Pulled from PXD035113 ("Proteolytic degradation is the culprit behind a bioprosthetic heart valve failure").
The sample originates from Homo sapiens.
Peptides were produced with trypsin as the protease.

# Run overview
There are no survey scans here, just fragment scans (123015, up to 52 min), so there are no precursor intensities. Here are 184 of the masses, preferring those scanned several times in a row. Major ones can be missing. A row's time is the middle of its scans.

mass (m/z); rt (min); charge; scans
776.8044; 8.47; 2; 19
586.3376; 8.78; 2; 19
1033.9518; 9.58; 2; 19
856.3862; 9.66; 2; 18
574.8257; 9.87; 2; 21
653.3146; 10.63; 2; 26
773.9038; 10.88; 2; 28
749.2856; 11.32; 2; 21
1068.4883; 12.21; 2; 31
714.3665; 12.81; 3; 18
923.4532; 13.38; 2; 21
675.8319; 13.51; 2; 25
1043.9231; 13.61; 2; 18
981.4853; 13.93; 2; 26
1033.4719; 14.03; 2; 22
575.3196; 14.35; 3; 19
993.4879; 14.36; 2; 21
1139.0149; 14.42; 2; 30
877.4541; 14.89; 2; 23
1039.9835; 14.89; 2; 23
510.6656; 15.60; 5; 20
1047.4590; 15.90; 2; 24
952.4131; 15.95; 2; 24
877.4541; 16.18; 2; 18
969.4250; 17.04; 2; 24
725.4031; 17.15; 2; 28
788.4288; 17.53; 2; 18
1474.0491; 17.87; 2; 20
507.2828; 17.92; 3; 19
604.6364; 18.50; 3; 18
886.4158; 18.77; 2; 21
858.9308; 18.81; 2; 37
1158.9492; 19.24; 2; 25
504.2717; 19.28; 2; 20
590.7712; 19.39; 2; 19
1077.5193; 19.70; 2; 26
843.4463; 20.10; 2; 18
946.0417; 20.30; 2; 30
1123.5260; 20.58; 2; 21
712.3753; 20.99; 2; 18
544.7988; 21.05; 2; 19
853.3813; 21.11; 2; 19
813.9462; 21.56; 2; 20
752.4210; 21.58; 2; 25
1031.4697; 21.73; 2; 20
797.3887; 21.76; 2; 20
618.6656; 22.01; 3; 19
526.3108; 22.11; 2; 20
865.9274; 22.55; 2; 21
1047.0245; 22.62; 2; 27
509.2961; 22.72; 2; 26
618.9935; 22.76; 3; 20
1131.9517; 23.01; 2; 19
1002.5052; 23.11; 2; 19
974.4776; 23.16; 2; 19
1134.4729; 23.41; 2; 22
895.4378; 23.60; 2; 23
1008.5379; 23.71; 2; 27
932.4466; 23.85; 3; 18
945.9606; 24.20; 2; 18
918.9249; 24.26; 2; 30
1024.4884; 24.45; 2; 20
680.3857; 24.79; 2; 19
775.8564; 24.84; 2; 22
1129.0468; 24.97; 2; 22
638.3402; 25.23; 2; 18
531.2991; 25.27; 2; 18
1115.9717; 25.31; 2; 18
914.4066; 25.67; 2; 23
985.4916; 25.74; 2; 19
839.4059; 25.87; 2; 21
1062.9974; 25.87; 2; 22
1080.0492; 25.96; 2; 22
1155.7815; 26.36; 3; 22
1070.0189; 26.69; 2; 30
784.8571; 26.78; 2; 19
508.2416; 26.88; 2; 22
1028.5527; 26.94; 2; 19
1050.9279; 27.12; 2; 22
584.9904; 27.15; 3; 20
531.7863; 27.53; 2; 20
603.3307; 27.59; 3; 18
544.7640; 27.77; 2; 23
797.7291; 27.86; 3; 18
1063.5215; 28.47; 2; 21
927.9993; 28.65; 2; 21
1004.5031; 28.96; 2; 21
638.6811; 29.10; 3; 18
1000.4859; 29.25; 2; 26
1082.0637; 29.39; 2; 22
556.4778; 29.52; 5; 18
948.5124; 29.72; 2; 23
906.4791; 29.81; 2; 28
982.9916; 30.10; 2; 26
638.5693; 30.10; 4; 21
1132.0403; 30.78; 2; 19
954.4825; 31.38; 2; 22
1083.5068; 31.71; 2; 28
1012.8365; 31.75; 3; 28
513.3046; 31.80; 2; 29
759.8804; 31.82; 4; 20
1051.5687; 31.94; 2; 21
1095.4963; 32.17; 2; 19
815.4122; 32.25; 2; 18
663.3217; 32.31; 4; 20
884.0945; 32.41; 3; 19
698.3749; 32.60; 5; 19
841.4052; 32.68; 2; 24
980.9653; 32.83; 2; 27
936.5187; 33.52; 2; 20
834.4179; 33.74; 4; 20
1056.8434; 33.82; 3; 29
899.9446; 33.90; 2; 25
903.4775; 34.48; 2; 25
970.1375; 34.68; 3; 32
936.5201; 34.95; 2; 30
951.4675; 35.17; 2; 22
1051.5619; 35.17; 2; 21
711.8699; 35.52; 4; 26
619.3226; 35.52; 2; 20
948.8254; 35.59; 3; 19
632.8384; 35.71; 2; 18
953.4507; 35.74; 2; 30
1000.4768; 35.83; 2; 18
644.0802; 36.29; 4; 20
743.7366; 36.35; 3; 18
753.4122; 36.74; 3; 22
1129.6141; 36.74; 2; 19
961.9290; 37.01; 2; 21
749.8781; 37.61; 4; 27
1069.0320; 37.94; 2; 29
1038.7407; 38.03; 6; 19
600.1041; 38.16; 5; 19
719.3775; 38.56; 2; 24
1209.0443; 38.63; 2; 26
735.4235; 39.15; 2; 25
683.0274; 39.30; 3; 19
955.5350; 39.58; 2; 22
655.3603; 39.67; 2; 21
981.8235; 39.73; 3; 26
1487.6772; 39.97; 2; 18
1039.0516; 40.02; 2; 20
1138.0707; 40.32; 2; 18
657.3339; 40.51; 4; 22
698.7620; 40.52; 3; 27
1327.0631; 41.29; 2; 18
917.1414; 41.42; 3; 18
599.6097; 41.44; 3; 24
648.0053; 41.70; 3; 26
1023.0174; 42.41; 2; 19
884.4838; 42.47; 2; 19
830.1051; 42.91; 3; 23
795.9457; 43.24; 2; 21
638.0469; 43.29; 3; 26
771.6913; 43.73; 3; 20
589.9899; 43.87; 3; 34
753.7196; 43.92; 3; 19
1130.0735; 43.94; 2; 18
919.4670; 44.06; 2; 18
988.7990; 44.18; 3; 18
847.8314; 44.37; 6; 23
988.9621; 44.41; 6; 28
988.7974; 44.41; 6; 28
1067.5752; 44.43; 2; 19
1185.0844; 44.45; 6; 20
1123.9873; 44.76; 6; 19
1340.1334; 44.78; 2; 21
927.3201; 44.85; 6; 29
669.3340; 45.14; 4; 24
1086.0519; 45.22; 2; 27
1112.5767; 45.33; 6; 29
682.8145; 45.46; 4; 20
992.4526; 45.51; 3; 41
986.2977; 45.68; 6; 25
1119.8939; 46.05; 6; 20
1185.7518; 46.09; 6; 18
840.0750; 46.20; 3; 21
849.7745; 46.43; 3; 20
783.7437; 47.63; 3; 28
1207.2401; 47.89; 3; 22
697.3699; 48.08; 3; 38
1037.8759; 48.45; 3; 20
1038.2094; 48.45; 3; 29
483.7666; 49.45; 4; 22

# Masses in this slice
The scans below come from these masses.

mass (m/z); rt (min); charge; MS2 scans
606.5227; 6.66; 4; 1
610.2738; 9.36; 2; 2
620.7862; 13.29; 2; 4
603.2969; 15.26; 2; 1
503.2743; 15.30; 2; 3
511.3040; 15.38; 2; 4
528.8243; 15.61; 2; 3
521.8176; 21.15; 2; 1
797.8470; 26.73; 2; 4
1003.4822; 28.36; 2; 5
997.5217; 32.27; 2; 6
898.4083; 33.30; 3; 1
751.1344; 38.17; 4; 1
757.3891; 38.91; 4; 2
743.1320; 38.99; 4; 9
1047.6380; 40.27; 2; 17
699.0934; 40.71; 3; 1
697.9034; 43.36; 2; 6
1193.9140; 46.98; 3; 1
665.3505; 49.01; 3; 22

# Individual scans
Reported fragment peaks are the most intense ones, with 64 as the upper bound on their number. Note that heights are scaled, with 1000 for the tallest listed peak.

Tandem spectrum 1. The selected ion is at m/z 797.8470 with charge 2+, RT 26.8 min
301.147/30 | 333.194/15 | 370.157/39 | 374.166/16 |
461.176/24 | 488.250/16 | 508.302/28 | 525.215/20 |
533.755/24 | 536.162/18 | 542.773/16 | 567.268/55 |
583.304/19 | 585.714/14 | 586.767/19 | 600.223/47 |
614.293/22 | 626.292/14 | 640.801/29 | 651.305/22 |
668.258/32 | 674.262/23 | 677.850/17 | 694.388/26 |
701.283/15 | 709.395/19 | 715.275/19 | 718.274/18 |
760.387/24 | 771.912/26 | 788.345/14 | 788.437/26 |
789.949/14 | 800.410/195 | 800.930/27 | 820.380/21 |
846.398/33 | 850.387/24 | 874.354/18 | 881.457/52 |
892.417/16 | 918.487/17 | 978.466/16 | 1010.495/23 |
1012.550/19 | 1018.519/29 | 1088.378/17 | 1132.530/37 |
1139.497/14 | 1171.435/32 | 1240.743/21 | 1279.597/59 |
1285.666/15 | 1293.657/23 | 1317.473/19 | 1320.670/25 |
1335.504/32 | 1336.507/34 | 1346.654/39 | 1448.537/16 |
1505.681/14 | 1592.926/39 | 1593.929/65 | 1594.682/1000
Best match: unassigned

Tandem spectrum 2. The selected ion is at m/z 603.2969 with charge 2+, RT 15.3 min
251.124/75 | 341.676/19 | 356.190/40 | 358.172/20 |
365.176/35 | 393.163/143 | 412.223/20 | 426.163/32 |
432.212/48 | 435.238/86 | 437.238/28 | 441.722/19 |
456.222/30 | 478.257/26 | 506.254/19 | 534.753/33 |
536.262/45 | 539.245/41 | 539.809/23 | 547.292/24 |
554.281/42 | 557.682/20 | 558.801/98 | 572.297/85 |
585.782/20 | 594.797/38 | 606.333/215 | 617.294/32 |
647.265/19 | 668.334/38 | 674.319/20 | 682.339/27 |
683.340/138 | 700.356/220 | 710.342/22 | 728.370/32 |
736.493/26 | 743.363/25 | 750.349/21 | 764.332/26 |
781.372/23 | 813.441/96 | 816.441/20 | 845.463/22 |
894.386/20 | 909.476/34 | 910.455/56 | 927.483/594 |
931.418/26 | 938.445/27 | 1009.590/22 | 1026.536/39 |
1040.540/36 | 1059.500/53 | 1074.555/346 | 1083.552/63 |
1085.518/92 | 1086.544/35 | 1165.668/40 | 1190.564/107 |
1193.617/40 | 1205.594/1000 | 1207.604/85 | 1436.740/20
Best match: MFNIQHC[Carbamidomethyl]KK, secure, 99%
Explained peaks:
251.124 a2
356.190 internal-NIQ
393.163 b3
435.238 y3
572.297 y4
700.356 y5
813.441 y6
910.455 y7-NH3
927.483 y7
1074.555 y8
1205.594 precursor

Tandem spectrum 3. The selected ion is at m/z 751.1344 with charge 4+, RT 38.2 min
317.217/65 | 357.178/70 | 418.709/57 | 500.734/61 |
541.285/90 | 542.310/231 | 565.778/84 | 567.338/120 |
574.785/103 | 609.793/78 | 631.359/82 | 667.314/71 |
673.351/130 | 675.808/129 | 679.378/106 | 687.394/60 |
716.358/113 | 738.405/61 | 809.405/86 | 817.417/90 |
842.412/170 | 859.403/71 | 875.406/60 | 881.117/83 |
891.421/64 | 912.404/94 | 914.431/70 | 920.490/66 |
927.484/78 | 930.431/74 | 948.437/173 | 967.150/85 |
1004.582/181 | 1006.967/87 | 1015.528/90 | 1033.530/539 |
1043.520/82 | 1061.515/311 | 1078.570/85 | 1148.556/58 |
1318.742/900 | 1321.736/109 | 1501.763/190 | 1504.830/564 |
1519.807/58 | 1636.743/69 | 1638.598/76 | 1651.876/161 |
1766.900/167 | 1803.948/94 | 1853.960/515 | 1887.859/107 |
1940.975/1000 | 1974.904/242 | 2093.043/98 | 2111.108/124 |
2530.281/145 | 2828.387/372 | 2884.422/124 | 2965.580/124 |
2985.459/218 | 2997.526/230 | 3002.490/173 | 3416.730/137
Best match: KHYLMW[Dioxidation]GLSSDFWGEKPNLSYIIGK, probable, 90%
Explained peaks:
317.217 y3
542.310 b4
565.778 b9-H2O^2
574.785 b9^2
609.793 b10-NH3^2
631.359 y11^2
673.351 b5
675.808 b11^2
891.421 b6
927.484 y16^2
930.431 b7-H2O
948.437 b7
1004.582 y9
1033.530 a8
1043.520 b8-H2O
1061.515 b8
1148.556 b9
1318.742 y12
1504.830 y13
1651.876 y14
1766.900 y15
1853.960 y16
1940.975 y17
2093.043 y19-H2O
2111.108 y19

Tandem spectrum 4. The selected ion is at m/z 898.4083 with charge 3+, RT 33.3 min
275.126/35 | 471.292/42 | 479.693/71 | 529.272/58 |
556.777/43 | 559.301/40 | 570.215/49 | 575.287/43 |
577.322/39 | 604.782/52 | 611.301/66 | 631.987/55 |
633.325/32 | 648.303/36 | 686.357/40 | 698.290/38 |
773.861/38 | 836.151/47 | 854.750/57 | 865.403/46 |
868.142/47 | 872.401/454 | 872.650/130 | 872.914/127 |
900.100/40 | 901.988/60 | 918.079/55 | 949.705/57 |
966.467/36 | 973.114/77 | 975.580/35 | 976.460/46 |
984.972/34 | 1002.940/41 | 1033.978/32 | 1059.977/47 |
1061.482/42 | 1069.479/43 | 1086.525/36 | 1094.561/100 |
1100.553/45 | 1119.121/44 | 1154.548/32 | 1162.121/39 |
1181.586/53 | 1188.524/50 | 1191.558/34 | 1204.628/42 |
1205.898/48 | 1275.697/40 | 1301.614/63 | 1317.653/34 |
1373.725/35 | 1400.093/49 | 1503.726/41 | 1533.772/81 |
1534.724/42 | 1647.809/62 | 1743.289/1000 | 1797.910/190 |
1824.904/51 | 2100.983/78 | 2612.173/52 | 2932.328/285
Best match: no confident match

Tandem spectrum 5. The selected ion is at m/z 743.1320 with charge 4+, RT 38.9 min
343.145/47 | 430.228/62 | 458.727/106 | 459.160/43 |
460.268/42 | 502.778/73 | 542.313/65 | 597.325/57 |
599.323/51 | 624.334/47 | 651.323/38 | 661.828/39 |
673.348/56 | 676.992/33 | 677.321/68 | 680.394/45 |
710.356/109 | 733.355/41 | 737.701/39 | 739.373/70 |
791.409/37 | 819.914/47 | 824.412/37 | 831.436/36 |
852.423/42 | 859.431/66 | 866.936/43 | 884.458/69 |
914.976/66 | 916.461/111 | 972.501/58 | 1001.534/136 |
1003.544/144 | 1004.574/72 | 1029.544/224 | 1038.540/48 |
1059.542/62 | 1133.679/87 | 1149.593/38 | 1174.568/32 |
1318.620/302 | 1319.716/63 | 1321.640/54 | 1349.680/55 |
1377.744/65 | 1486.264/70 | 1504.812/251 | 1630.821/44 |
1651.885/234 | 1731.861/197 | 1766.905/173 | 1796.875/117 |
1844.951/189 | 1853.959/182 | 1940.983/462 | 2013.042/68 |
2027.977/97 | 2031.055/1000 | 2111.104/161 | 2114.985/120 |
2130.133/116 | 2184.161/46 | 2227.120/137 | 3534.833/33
Against scan 3, the neutral mass is about 32.01 Da lighter. Recurring here: scan 3's b5, y9, y13, y14, y15, y16, y17 and y19. Shifted by that mass: scan 3's b6 to 859.431.
Best match: KHYLMWGLSSDFWGEKPNLSYIIGK, probable, 90%
Explained peaks:
458.727 b7^2
542.313 b4
673.348 b5
680.394 y6
733.355 b12^2
831.436 a6
859.431 b6
916.461 b7
1001.534 a8
1004.574 y9
1029.544 b8
1318.620 b11
1504.812 y13
1651.885 y14
1766.905 y15
1853.959 y16
1940.983 y17
2111.104 y19

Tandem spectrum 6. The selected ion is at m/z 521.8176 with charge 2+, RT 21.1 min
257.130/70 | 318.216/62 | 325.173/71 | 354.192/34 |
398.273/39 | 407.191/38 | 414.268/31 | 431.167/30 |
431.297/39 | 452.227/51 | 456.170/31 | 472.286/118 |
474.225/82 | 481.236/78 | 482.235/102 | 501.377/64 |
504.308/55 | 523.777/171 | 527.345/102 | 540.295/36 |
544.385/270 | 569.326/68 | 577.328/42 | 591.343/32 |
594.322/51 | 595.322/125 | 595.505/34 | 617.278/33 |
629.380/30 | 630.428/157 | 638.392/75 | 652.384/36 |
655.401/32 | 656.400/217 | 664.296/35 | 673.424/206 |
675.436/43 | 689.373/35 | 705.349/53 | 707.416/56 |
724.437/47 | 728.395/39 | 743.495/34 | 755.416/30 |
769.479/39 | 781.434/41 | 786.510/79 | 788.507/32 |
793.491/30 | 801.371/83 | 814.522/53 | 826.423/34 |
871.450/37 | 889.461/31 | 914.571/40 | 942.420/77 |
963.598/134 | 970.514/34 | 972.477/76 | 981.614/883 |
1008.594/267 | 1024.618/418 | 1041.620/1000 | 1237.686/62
Best match: QGALELIK[Carbamyl]K, probable, 85%
Explained peaks:
318.216 y2
414.268 y3-NH3
431.297 y3
481.236 b5-H2O
544.385 y4
594.322 b6-H2O
656.400 y5-NH3
673.424 y5
707.416 b7-H2O
769.479 y6-NH3
786.510 y6
914.571 y8

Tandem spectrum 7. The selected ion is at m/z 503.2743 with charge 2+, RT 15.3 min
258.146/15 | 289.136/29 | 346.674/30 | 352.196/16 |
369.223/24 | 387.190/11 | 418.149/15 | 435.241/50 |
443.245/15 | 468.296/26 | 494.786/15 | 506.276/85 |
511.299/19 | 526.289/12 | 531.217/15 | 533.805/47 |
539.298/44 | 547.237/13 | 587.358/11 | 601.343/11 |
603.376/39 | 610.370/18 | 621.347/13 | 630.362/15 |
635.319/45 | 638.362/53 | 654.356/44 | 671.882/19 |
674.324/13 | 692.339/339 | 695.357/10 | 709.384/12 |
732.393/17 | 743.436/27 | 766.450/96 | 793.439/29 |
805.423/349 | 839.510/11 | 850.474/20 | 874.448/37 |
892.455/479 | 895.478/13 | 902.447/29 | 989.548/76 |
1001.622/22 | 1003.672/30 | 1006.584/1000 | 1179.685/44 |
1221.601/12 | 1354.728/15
Best match: ISLGEAC[Carbamidomethyl]KK, secure, 99%
Explained peaks:
258.146 internal-SLG
346.674 y6^2
387.190 internal-SLGE
435.241 y3
506.276 y4
635.319 y5
674.324 y6-H2O
692.339 y6
805.423 y7
874.448 y8-H2O
892.455 y8

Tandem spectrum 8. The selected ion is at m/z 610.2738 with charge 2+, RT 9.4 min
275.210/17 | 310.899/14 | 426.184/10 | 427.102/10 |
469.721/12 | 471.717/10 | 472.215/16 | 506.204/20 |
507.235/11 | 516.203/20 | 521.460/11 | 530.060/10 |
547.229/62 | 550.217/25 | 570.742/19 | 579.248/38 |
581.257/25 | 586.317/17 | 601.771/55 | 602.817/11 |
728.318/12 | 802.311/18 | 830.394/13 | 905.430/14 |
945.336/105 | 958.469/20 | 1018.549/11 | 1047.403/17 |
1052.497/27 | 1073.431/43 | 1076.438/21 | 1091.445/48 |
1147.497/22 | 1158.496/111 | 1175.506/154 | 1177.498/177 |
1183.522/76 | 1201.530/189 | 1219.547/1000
Best match: C[Carbamidomethyl]TEGFNVDKK plus a sodium ion in place of a proton (+21.982 Da), site not determined, uncertain, 40%
Explained peaks:
275.210 y2
586.317 y5-NH3
601.771 precursor-NH3^2
945.336 b8
958.469 y8
1073.431 b9
1219.547 precursor

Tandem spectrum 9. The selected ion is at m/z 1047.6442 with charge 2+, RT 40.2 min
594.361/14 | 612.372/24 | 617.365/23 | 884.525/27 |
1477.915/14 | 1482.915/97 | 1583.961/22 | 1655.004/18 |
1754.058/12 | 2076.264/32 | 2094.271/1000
Best match: LNLVATPLFLKPGIPYPIK, probable, 90%
Explained peaks:
594.361 b6-H2O
612.372 b6
617.365 y5
884.525 y8
1477.915 b14
1482.915 y13
1583.961 y14
1655.004 y15
1754.058 y16
2094.271 precursor

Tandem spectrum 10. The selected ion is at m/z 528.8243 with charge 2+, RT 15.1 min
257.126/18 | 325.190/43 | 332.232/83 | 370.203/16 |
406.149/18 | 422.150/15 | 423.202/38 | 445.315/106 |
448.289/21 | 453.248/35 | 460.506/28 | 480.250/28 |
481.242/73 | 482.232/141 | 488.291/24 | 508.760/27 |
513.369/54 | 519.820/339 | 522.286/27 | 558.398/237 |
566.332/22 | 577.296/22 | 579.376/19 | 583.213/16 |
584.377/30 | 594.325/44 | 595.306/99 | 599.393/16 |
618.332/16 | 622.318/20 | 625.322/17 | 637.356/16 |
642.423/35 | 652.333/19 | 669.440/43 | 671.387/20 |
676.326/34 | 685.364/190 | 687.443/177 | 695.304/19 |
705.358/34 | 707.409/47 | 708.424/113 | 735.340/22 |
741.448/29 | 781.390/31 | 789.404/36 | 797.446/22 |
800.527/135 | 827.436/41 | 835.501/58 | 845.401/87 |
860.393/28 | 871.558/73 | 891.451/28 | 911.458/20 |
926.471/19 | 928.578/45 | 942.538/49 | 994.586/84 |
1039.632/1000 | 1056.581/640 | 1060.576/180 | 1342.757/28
Against scan 6, this peptide measures about 14.01 Da heavier. Shifted by that mass: scan 6's y2 to 332.232, y3 to 445.315, y4 to 558.398, y5 to 687.443, y6 to 800.527.
Best match: QGALELIK[Carbamidomethyl]K, favoured, 65% / QGALELIKK[Carbamidomethyl], outside chance, 10%
The doubt is over which residue is modified.
Explained peaks for the leading candidate:
257.126 b3
332.232 y2
370.203 b4
445.315 y3
481.242 b5-H2O
482.232 b5-NH3
519.820 precursor-H2O^2
558.398 y4
594.325 b6-H2O
595.306 b6-NH3
669.440 y5-H2O
687.443 y5
707.409 b7-H2O
800.527 y6
871.558 y7
928.578 y8

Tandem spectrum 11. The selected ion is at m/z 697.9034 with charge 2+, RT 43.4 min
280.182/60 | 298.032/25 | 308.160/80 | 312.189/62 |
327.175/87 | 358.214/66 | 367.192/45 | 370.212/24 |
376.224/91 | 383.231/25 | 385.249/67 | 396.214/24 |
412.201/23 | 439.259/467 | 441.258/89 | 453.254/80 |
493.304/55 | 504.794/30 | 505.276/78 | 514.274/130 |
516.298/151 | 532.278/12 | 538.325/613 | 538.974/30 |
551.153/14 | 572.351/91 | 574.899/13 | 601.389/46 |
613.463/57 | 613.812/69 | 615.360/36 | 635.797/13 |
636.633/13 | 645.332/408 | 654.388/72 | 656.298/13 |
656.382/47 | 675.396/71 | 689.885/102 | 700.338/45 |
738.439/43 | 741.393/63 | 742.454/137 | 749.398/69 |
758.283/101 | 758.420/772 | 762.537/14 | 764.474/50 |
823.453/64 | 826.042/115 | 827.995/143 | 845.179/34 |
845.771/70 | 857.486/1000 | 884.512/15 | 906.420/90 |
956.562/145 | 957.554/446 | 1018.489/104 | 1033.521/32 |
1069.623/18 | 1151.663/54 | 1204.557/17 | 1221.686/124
Best match: [Gln->pyro-Glu]-QTIIVVLENVQR, secure, 99%
Explained peaks:
308.160 b3-H2O
439.259 b4
516.298 y4
538.325 b5
645.332 y5
741.393 y6-NH3
758.420 y6
857.486 y7
956.562 y8
1069.623 y9

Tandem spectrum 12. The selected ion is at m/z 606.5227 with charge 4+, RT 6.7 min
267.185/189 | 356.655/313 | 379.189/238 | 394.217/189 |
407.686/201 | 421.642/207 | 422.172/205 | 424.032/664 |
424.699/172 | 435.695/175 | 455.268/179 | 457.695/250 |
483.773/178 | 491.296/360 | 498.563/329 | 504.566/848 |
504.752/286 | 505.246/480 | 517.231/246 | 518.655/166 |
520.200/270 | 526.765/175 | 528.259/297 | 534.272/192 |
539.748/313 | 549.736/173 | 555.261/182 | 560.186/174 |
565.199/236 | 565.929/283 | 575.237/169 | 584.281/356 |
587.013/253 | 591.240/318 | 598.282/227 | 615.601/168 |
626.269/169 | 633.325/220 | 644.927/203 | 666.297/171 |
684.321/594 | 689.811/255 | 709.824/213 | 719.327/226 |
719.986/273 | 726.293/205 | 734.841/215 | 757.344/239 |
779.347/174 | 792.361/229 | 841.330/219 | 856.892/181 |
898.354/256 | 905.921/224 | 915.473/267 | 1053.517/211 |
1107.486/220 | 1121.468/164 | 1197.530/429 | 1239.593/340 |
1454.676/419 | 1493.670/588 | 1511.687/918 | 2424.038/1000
Best match: SYKM[Oxidation]ADEAGSEADHEGTHSTKR, probable, 90%
Explained peaks:
356.655 b6^2
491.296 y4
504.566 y14^3
520.200 b10-NH3^2
526.765 y9^2
584.281 y10^2
644.927 b18^3
684.321 y12^2
719.327 y13-NH3^2
779.347 y21^3
841.330 b7
898.354 b17^2
915.473 y8
1454.676 y13
1493.670 y14-H2O
1511.687 y14

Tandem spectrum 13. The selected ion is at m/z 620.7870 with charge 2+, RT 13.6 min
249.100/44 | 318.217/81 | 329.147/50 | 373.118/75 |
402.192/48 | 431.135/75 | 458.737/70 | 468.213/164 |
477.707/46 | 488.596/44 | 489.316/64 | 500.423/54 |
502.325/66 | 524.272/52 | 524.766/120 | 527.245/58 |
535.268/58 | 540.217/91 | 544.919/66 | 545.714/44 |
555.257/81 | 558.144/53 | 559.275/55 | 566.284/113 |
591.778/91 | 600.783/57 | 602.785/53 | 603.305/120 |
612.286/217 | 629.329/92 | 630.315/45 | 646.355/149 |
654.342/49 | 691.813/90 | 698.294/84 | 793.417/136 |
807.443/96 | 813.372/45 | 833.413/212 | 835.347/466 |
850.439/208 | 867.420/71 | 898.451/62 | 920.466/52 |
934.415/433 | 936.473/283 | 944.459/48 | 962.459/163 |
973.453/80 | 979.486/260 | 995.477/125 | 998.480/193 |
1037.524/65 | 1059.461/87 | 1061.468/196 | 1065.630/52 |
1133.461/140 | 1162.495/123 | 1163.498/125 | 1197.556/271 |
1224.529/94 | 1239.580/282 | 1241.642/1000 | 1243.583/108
Best match: C[Carbamidomethyl]TEGFNVDK[Carbamyl]K, favoured, 80% / C[Carbamidomethyl]TEGFNVDKK[Carbamyl], outside chance, 10%
The doubt is over which residue is modified.
Explained peaks for the leading candidate:
318.217 y2
373.118 b3-H2O
629.329 y5-NH3
646.355 y5
793.417 y6
833.413 y7-NH3
850.439 y7
962.459 y8-NH3
979.486 y8

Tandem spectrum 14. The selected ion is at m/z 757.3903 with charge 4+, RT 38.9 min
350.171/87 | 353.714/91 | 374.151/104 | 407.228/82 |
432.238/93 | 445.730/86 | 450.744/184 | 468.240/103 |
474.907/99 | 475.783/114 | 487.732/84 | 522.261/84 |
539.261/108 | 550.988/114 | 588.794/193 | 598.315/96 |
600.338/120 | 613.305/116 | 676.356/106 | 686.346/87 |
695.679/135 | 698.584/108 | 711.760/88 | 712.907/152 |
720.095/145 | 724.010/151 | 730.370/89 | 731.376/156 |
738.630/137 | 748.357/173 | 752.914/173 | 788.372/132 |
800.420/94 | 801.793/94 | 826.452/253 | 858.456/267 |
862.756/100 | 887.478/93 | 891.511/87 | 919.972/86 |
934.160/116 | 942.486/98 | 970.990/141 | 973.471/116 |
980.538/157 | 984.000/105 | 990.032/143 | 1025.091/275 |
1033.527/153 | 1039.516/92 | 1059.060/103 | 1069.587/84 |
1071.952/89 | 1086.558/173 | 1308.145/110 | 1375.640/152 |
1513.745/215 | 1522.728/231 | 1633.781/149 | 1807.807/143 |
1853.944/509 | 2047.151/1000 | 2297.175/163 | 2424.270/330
Best match: KH[Carbamidomethyl]YLMWGLSSDFWGEKPNLSYIIGK, outside chance, 20% / K[Carbamidomethyl]HYLMWGLSSDFWGEKPNLSYIIGK, outside chance, 10%
The doubt is over which residue is modified.
Explained peaks for the leading candidate:
468.240 b3-H2O
730.370 b5
752.914 y13^2
826.452 y14^2
970.990 y17^2
973.471 b7
1086.558 b8
1375.640 b11
1522.728 b12
1853.944 y16
2297.175 y20

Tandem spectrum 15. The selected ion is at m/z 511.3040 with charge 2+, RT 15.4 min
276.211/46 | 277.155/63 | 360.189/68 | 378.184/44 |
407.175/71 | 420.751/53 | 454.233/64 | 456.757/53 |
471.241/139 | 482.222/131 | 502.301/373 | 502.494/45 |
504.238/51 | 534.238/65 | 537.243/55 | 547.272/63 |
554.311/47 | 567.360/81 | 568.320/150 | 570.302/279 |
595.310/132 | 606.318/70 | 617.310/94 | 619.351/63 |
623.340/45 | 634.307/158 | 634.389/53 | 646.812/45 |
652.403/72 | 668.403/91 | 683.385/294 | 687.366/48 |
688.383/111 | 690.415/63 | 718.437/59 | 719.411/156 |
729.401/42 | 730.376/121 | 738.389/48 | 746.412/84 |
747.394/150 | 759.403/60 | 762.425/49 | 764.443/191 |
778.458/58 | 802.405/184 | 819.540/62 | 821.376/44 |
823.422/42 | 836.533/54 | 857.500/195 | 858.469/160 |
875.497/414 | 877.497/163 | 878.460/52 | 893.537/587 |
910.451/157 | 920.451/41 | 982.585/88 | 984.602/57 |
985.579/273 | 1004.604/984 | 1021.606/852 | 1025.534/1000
Best match: QGALELIKK, carrying a sodium ion in place of a proton (+21.982 Da) at an undetermined site, probable, 90%
Explained peaks:
502.301 precursor-H2O^2
606.318 a6
634.307 b6
634.389 y5-H2O
652.403 y5
729.401 b7-H2O
730.376 b7-NH3
747.394 b7
836.533 y7
857.500 b8-H2O
858.469 b8-NH3
875.497 b8
893.537 y8

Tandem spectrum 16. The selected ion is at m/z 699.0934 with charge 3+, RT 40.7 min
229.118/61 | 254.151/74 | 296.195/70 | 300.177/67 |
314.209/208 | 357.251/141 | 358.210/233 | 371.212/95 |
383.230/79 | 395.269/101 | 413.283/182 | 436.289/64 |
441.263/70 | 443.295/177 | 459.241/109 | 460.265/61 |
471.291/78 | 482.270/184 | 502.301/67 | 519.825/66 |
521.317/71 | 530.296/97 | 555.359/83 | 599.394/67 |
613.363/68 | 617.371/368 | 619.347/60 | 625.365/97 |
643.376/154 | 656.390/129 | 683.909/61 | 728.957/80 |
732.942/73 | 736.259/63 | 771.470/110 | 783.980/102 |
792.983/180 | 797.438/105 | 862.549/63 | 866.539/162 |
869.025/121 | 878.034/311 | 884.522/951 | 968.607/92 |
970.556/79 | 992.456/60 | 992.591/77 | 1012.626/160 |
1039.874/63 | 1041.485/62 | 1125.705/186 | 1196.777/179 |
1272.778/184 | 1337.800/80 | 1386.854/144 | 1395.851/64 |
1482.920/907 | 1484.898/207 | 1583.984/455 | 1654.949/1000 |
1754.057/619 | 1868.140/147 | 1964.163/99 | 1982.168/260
Compared with scan 9, this peptide measures about 0.98 Da heavier. Shared peaks include that scan's y5, y8, y13, y14 and y16. Moved by the same mass: scan 9's b6 to 613.363.
Best match: LN[Deamidated]LVATPLFLKPGIPYPIK, probable, 90%
Explained peaks:
229.118 b2
314.209 a3
357.251 y3
383.230 internal-ATPL
441.263 b4
502.301 y4-H2O
599.394 internal-PLFLK
613.363 b6
617.371 y5
783.980 y14-NH3^2
869.025 y16-NH3^2
884.522 y8
970.556 b9
1012.626 y9
1125.705 y10
1272.778 y11
1482.920 y13
1583.984 y14
1754.057 y16
1964.163 y18-H2O
1982.168 y18

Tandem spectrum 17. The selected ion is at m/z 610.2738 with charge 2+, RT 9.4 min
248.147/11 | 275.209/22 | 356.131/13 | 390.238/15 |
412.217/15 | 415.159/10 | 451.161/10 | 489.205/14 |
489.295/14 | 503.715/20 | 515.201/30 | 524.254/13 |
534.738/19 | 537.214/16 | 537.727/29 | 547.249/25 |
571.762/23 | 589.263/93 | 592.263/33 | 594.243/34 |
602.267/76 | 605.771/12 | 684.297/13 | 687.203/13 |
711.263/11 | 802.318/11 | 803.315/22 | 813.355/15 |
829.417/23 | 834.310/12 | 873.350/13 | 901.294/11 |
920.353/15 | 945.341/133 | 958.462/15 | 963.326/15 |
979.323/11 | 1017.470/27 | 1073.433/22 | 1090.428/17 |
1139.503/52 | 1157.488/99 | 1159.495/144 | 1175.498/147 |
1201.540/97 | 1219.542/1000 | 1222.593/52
Best match: C[Carbamidomethyl]TEGFNVDKK and a sodium ion in place of a proton (+21.982 Da), position not fixed by the fragments, uncertain, 40%
Explained peaks:
275.209 y2
390.238 y3
489.295 y4
537.214 b9^2
945.341 b8
958.462 y8
1073.433 b9
1219.542 precursor

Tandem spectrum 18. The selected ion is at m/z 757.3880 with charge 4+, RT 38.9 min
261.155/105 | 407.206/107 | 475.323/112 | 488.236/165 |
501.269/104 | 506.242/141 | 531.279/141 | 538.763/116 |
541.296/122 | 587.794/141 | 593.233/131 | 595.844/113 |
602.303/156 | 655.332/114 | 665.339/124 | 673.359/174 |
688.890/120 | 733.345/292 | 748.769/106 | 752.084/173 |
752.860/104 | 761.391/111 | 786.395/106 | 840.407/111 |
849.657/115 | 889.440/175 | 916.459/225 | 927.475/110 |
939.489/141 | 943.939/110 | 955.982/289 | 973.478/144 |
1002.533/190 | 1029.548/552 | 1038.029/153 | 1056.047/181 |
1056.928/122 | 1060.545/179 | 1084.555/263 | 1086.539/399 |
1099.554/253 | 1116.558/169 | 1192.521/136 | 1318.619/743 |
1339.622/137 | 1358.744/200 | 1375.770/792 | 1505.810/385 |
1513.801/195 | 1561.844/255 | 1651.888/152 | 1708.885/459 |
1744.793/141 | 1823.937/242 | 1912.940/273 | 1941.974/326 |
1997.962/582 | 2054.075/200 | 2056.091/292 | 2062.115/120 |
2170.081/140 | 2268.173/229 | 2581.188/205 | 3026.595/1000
Best match: KHYLMWGLSSDFWGEKPNLSYIIGK[Carbamidomethyl], outside chance, 15% / KHYLMWGLSSDFWGEK[Carbamidomethyl]PNLSYIIGK, outside chance, 15% / KHYLMWGLSSDFWGE[Carbamidomethyl]KPNLSYIIGK, outside chance, 5%
The doubt is over which residue is modified.
Explained peaks for the leading candidate:
261.155 y2
488.236 internal-LMWG
602.303 b10^2
655.332 b5-H2O
673.359 b5
733.345 b12^2
916.459 b7
955.982 y16^2
1029.548 b8
1056.047 y18^2
1084.555 y19^2
1099.554 b9-NH3
1116.558 b9
1318.619 b11
1358.744 y12-NH3
1375.770 y12
1561.844 y13
1708.885 y14
1823.937 y15
1997.962 y17

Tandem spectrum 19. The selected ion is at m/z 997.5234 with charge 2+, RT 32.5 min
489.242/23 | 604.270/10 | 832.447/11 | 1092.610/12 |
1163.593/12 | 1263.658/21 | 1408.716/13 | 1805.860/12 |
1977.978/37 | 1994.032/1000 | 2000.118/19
Best match: KVEGTAFVIFGIQDGEQR, probable, 90%
Explained peaks:
489.242 y4
604.270 y5
1092.610 b10
1408.716 y12
1994.032 precursor

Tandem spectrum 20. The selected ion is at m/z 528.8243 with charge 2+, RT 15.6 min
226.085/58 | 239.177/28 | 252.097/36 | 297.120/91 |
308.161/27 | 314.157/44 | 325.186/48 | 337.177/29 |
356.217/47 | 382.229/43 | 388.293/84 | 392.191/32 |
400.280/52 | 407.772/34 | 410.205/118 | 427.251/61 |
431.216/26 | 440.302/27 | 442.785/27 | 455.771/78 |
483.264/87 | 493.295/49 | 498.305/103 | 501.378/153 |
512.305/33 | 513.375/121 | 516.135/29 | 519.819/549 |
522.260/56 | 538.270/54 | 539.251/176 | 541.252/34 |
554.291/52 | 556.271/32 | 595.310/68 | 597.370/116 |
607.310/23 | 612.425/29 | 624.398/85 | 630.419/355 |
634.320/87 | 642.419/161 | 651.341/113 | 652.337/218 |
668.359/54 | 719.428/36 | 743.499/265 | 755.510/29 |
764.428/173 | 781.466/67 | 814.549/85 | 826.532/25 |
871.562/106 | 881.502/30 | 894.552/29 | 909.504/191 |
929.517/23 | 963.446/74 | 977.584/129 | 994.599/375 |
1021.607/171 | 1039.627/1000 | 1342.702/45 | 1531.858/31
Best match: not identified

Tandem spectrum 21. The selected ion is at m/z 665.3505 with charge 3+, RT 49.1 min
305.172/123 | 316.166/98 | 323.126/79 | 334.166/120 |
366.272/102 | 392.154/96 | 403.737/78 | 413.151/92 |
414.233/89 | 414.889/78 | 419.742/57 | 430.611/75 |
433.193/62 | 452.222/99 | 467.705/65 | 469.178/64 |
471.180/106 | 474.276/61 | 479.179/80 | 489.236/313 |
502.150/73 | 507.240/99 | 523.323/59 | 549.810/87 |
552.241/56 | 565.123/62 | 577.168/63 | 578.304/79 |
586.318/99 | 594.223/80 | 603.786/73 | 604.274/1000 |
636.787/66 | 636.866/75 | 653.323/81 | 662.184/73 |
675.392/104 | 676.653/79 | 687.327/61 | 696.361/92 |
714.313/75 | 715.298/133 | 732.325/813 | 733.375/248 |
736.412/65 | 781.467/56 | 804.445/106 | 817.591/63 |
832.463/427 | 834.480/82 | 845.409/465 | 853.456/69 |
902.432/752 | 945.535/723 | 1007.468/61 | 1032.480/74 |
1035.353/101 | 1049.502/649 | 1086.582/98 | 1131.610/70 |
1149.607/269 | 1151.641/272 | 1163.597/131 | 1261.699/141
Best match: KVEGTAFVIFGIQDGEQR, secure, 99%
Explained peaks:
414.233 b4
489.236 y4
586.318 b6
604.274 y5
696.361 y12-NH3^2
714.313 y6-H2O
715.298 y6-NH3
732.325 y6
733.375 b7
832.463 b8
845.409 y7
902.432 y8
945.535 b9
1032.480 y9-NH3
1049.502 y9
1131.610 b11-H2O

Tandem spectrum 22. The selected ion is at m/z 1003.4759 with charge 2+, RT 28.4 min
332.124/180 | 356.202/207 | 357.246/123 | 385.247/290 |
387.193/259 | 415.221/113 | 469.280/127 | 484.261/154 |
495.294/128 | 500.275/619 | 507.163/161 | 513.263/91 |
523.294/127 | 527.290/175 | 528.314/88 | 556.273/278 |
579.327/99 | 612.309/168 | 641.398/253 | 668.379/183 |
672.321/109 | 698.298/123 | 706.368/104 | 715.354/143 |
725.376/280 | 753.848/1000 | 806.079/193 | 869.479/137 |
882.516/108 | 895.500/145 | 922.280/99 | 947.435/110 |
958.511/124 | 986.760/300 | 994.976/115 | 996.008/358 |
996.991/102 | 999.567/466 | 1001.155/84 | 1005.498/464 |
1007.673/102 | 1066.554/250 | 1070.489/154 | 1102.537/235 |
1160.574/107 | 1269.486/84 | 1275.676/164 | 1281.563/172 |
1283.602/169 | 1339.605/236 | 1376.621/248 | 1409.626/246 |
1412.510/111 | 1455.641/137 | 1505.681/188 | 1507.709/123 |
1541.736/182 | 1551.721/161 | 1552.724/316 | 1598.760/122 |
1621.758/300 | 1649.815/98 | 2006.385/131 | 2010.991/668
Best match: no peptide assigned

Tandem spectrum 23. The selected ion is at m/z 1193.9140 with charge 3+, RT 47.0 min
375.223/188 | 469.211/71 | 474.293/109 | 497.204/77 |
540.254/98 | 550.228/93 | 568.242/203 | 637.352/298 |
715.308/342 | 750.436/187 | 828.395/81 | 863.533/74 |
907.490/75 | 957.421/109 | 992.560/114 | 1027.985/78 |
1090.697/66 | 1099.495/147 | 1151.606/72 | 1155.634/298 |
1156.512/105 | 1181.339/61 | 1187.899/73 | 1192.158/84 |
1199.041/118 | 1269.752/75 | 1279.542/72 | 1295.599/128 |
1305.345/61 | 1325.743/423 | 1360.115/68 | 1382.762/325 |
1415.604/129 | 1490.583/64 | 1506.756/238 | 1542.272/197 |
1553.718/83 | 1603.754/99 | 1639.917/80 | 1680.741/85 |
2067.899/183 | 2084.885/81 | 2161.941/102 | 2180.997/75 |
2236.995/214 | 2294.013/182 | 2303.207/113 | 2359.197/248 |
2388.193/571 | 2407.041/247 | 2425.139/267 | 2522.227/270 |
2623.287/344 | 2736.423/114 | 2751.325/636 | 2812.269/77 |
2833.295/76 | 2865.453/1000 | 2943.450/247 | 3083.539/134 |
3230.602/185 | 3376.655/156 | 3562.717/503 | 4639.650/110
Best match: GEYFAFLETYGTHYSSSGSLGGLYELIYVLDK, secure, 99%
Explained peaks:
375.223 y3
469.211 a4
474.293 y4
497.204 b4
550.228 b5-H2O
568.242 b5
637.352 y5
715.308 b6
750.436 y6
828.395 b7
863.533 y7
907.490 y17^2
957.421 b8
992.560 y8
1099.495 b20^2
1151.606 y21^2
1155.634 y9
1156.512 b22^2
1187.899 precursor-H2O^3
1325.743 y11
1382.762 y12
1506.756 y27^2
1542.272 y28^2
1553.718 b28^2
1639.917 y15
2084.885 b19
2236.995 b21-H2O
2294.013 b22-H2O
2359.197 y22
2407.041 b23-H2O
2425.139 b23
2522.227 y23
2623.287 y24
2812.269 b26-H2O
2865.453 y26
3083.539 y28
3230.602 y29
3376.655 y30-NH3

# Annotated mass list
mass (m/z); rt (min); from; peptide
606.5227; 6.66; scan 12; SYKM[Oxidation]ADEAGSEADHEGTHSTKR
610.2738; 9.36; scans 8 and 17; C[Carbamidomethyl]TEGFNVDKK with a sodium ion in place of a proton (+21.982 Da) (unlocalised) (only a guess)
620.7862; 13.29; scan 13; C[Carbamidomethyl]TEGFNVDK[Carbamyl]K (site uncertain)
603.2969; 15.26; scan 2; MFNIQHC[Carbamidomethyl]KK
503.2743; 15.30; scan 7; ISLGEAC[Carbamidomethyl]KK
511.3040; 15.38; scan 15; QGALELIKK and a sodium ion in place of a proton (+21.982 Da), position not fixed by the fragments
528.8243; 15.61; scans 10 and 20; QGALELIK[Carbamidomethyl]K (uncertain)
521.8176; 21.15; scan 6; QGALELIK[Carbamyl]K
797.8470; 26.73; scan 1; unlabelled
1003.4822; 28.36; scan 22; unlabelled
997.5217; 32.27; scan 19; KVEGTAFVIFGIQDGEQR
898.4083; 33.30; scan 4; unlabelled
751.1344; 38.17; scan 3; KHYLMW[Dioxidation]GLSSDFWGEKPNLSYIIGK
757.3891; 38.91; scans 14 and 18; KH[Carbamidomethyl]YLMWGLSSDFWGEKPNLSYIIGK (only a guess)
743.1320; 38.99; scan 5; KHYLMWGLSSDFWGEKPNLSYIIGK
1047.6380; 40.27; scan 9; LNLVATPLFLKPGIPYPIK
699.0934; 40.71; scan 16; LN[Deamidated]LVATPLFLKPGIPYPIK
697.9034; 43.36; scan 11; [Gln->pyro-Glu]-QTIIVVLENVQR
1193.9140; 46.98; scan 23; GEYFAFLETYGTHYSSSGSLGGLYELIYVLDK
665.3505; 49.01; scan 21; KVEGTAFVIFGIQDGEQR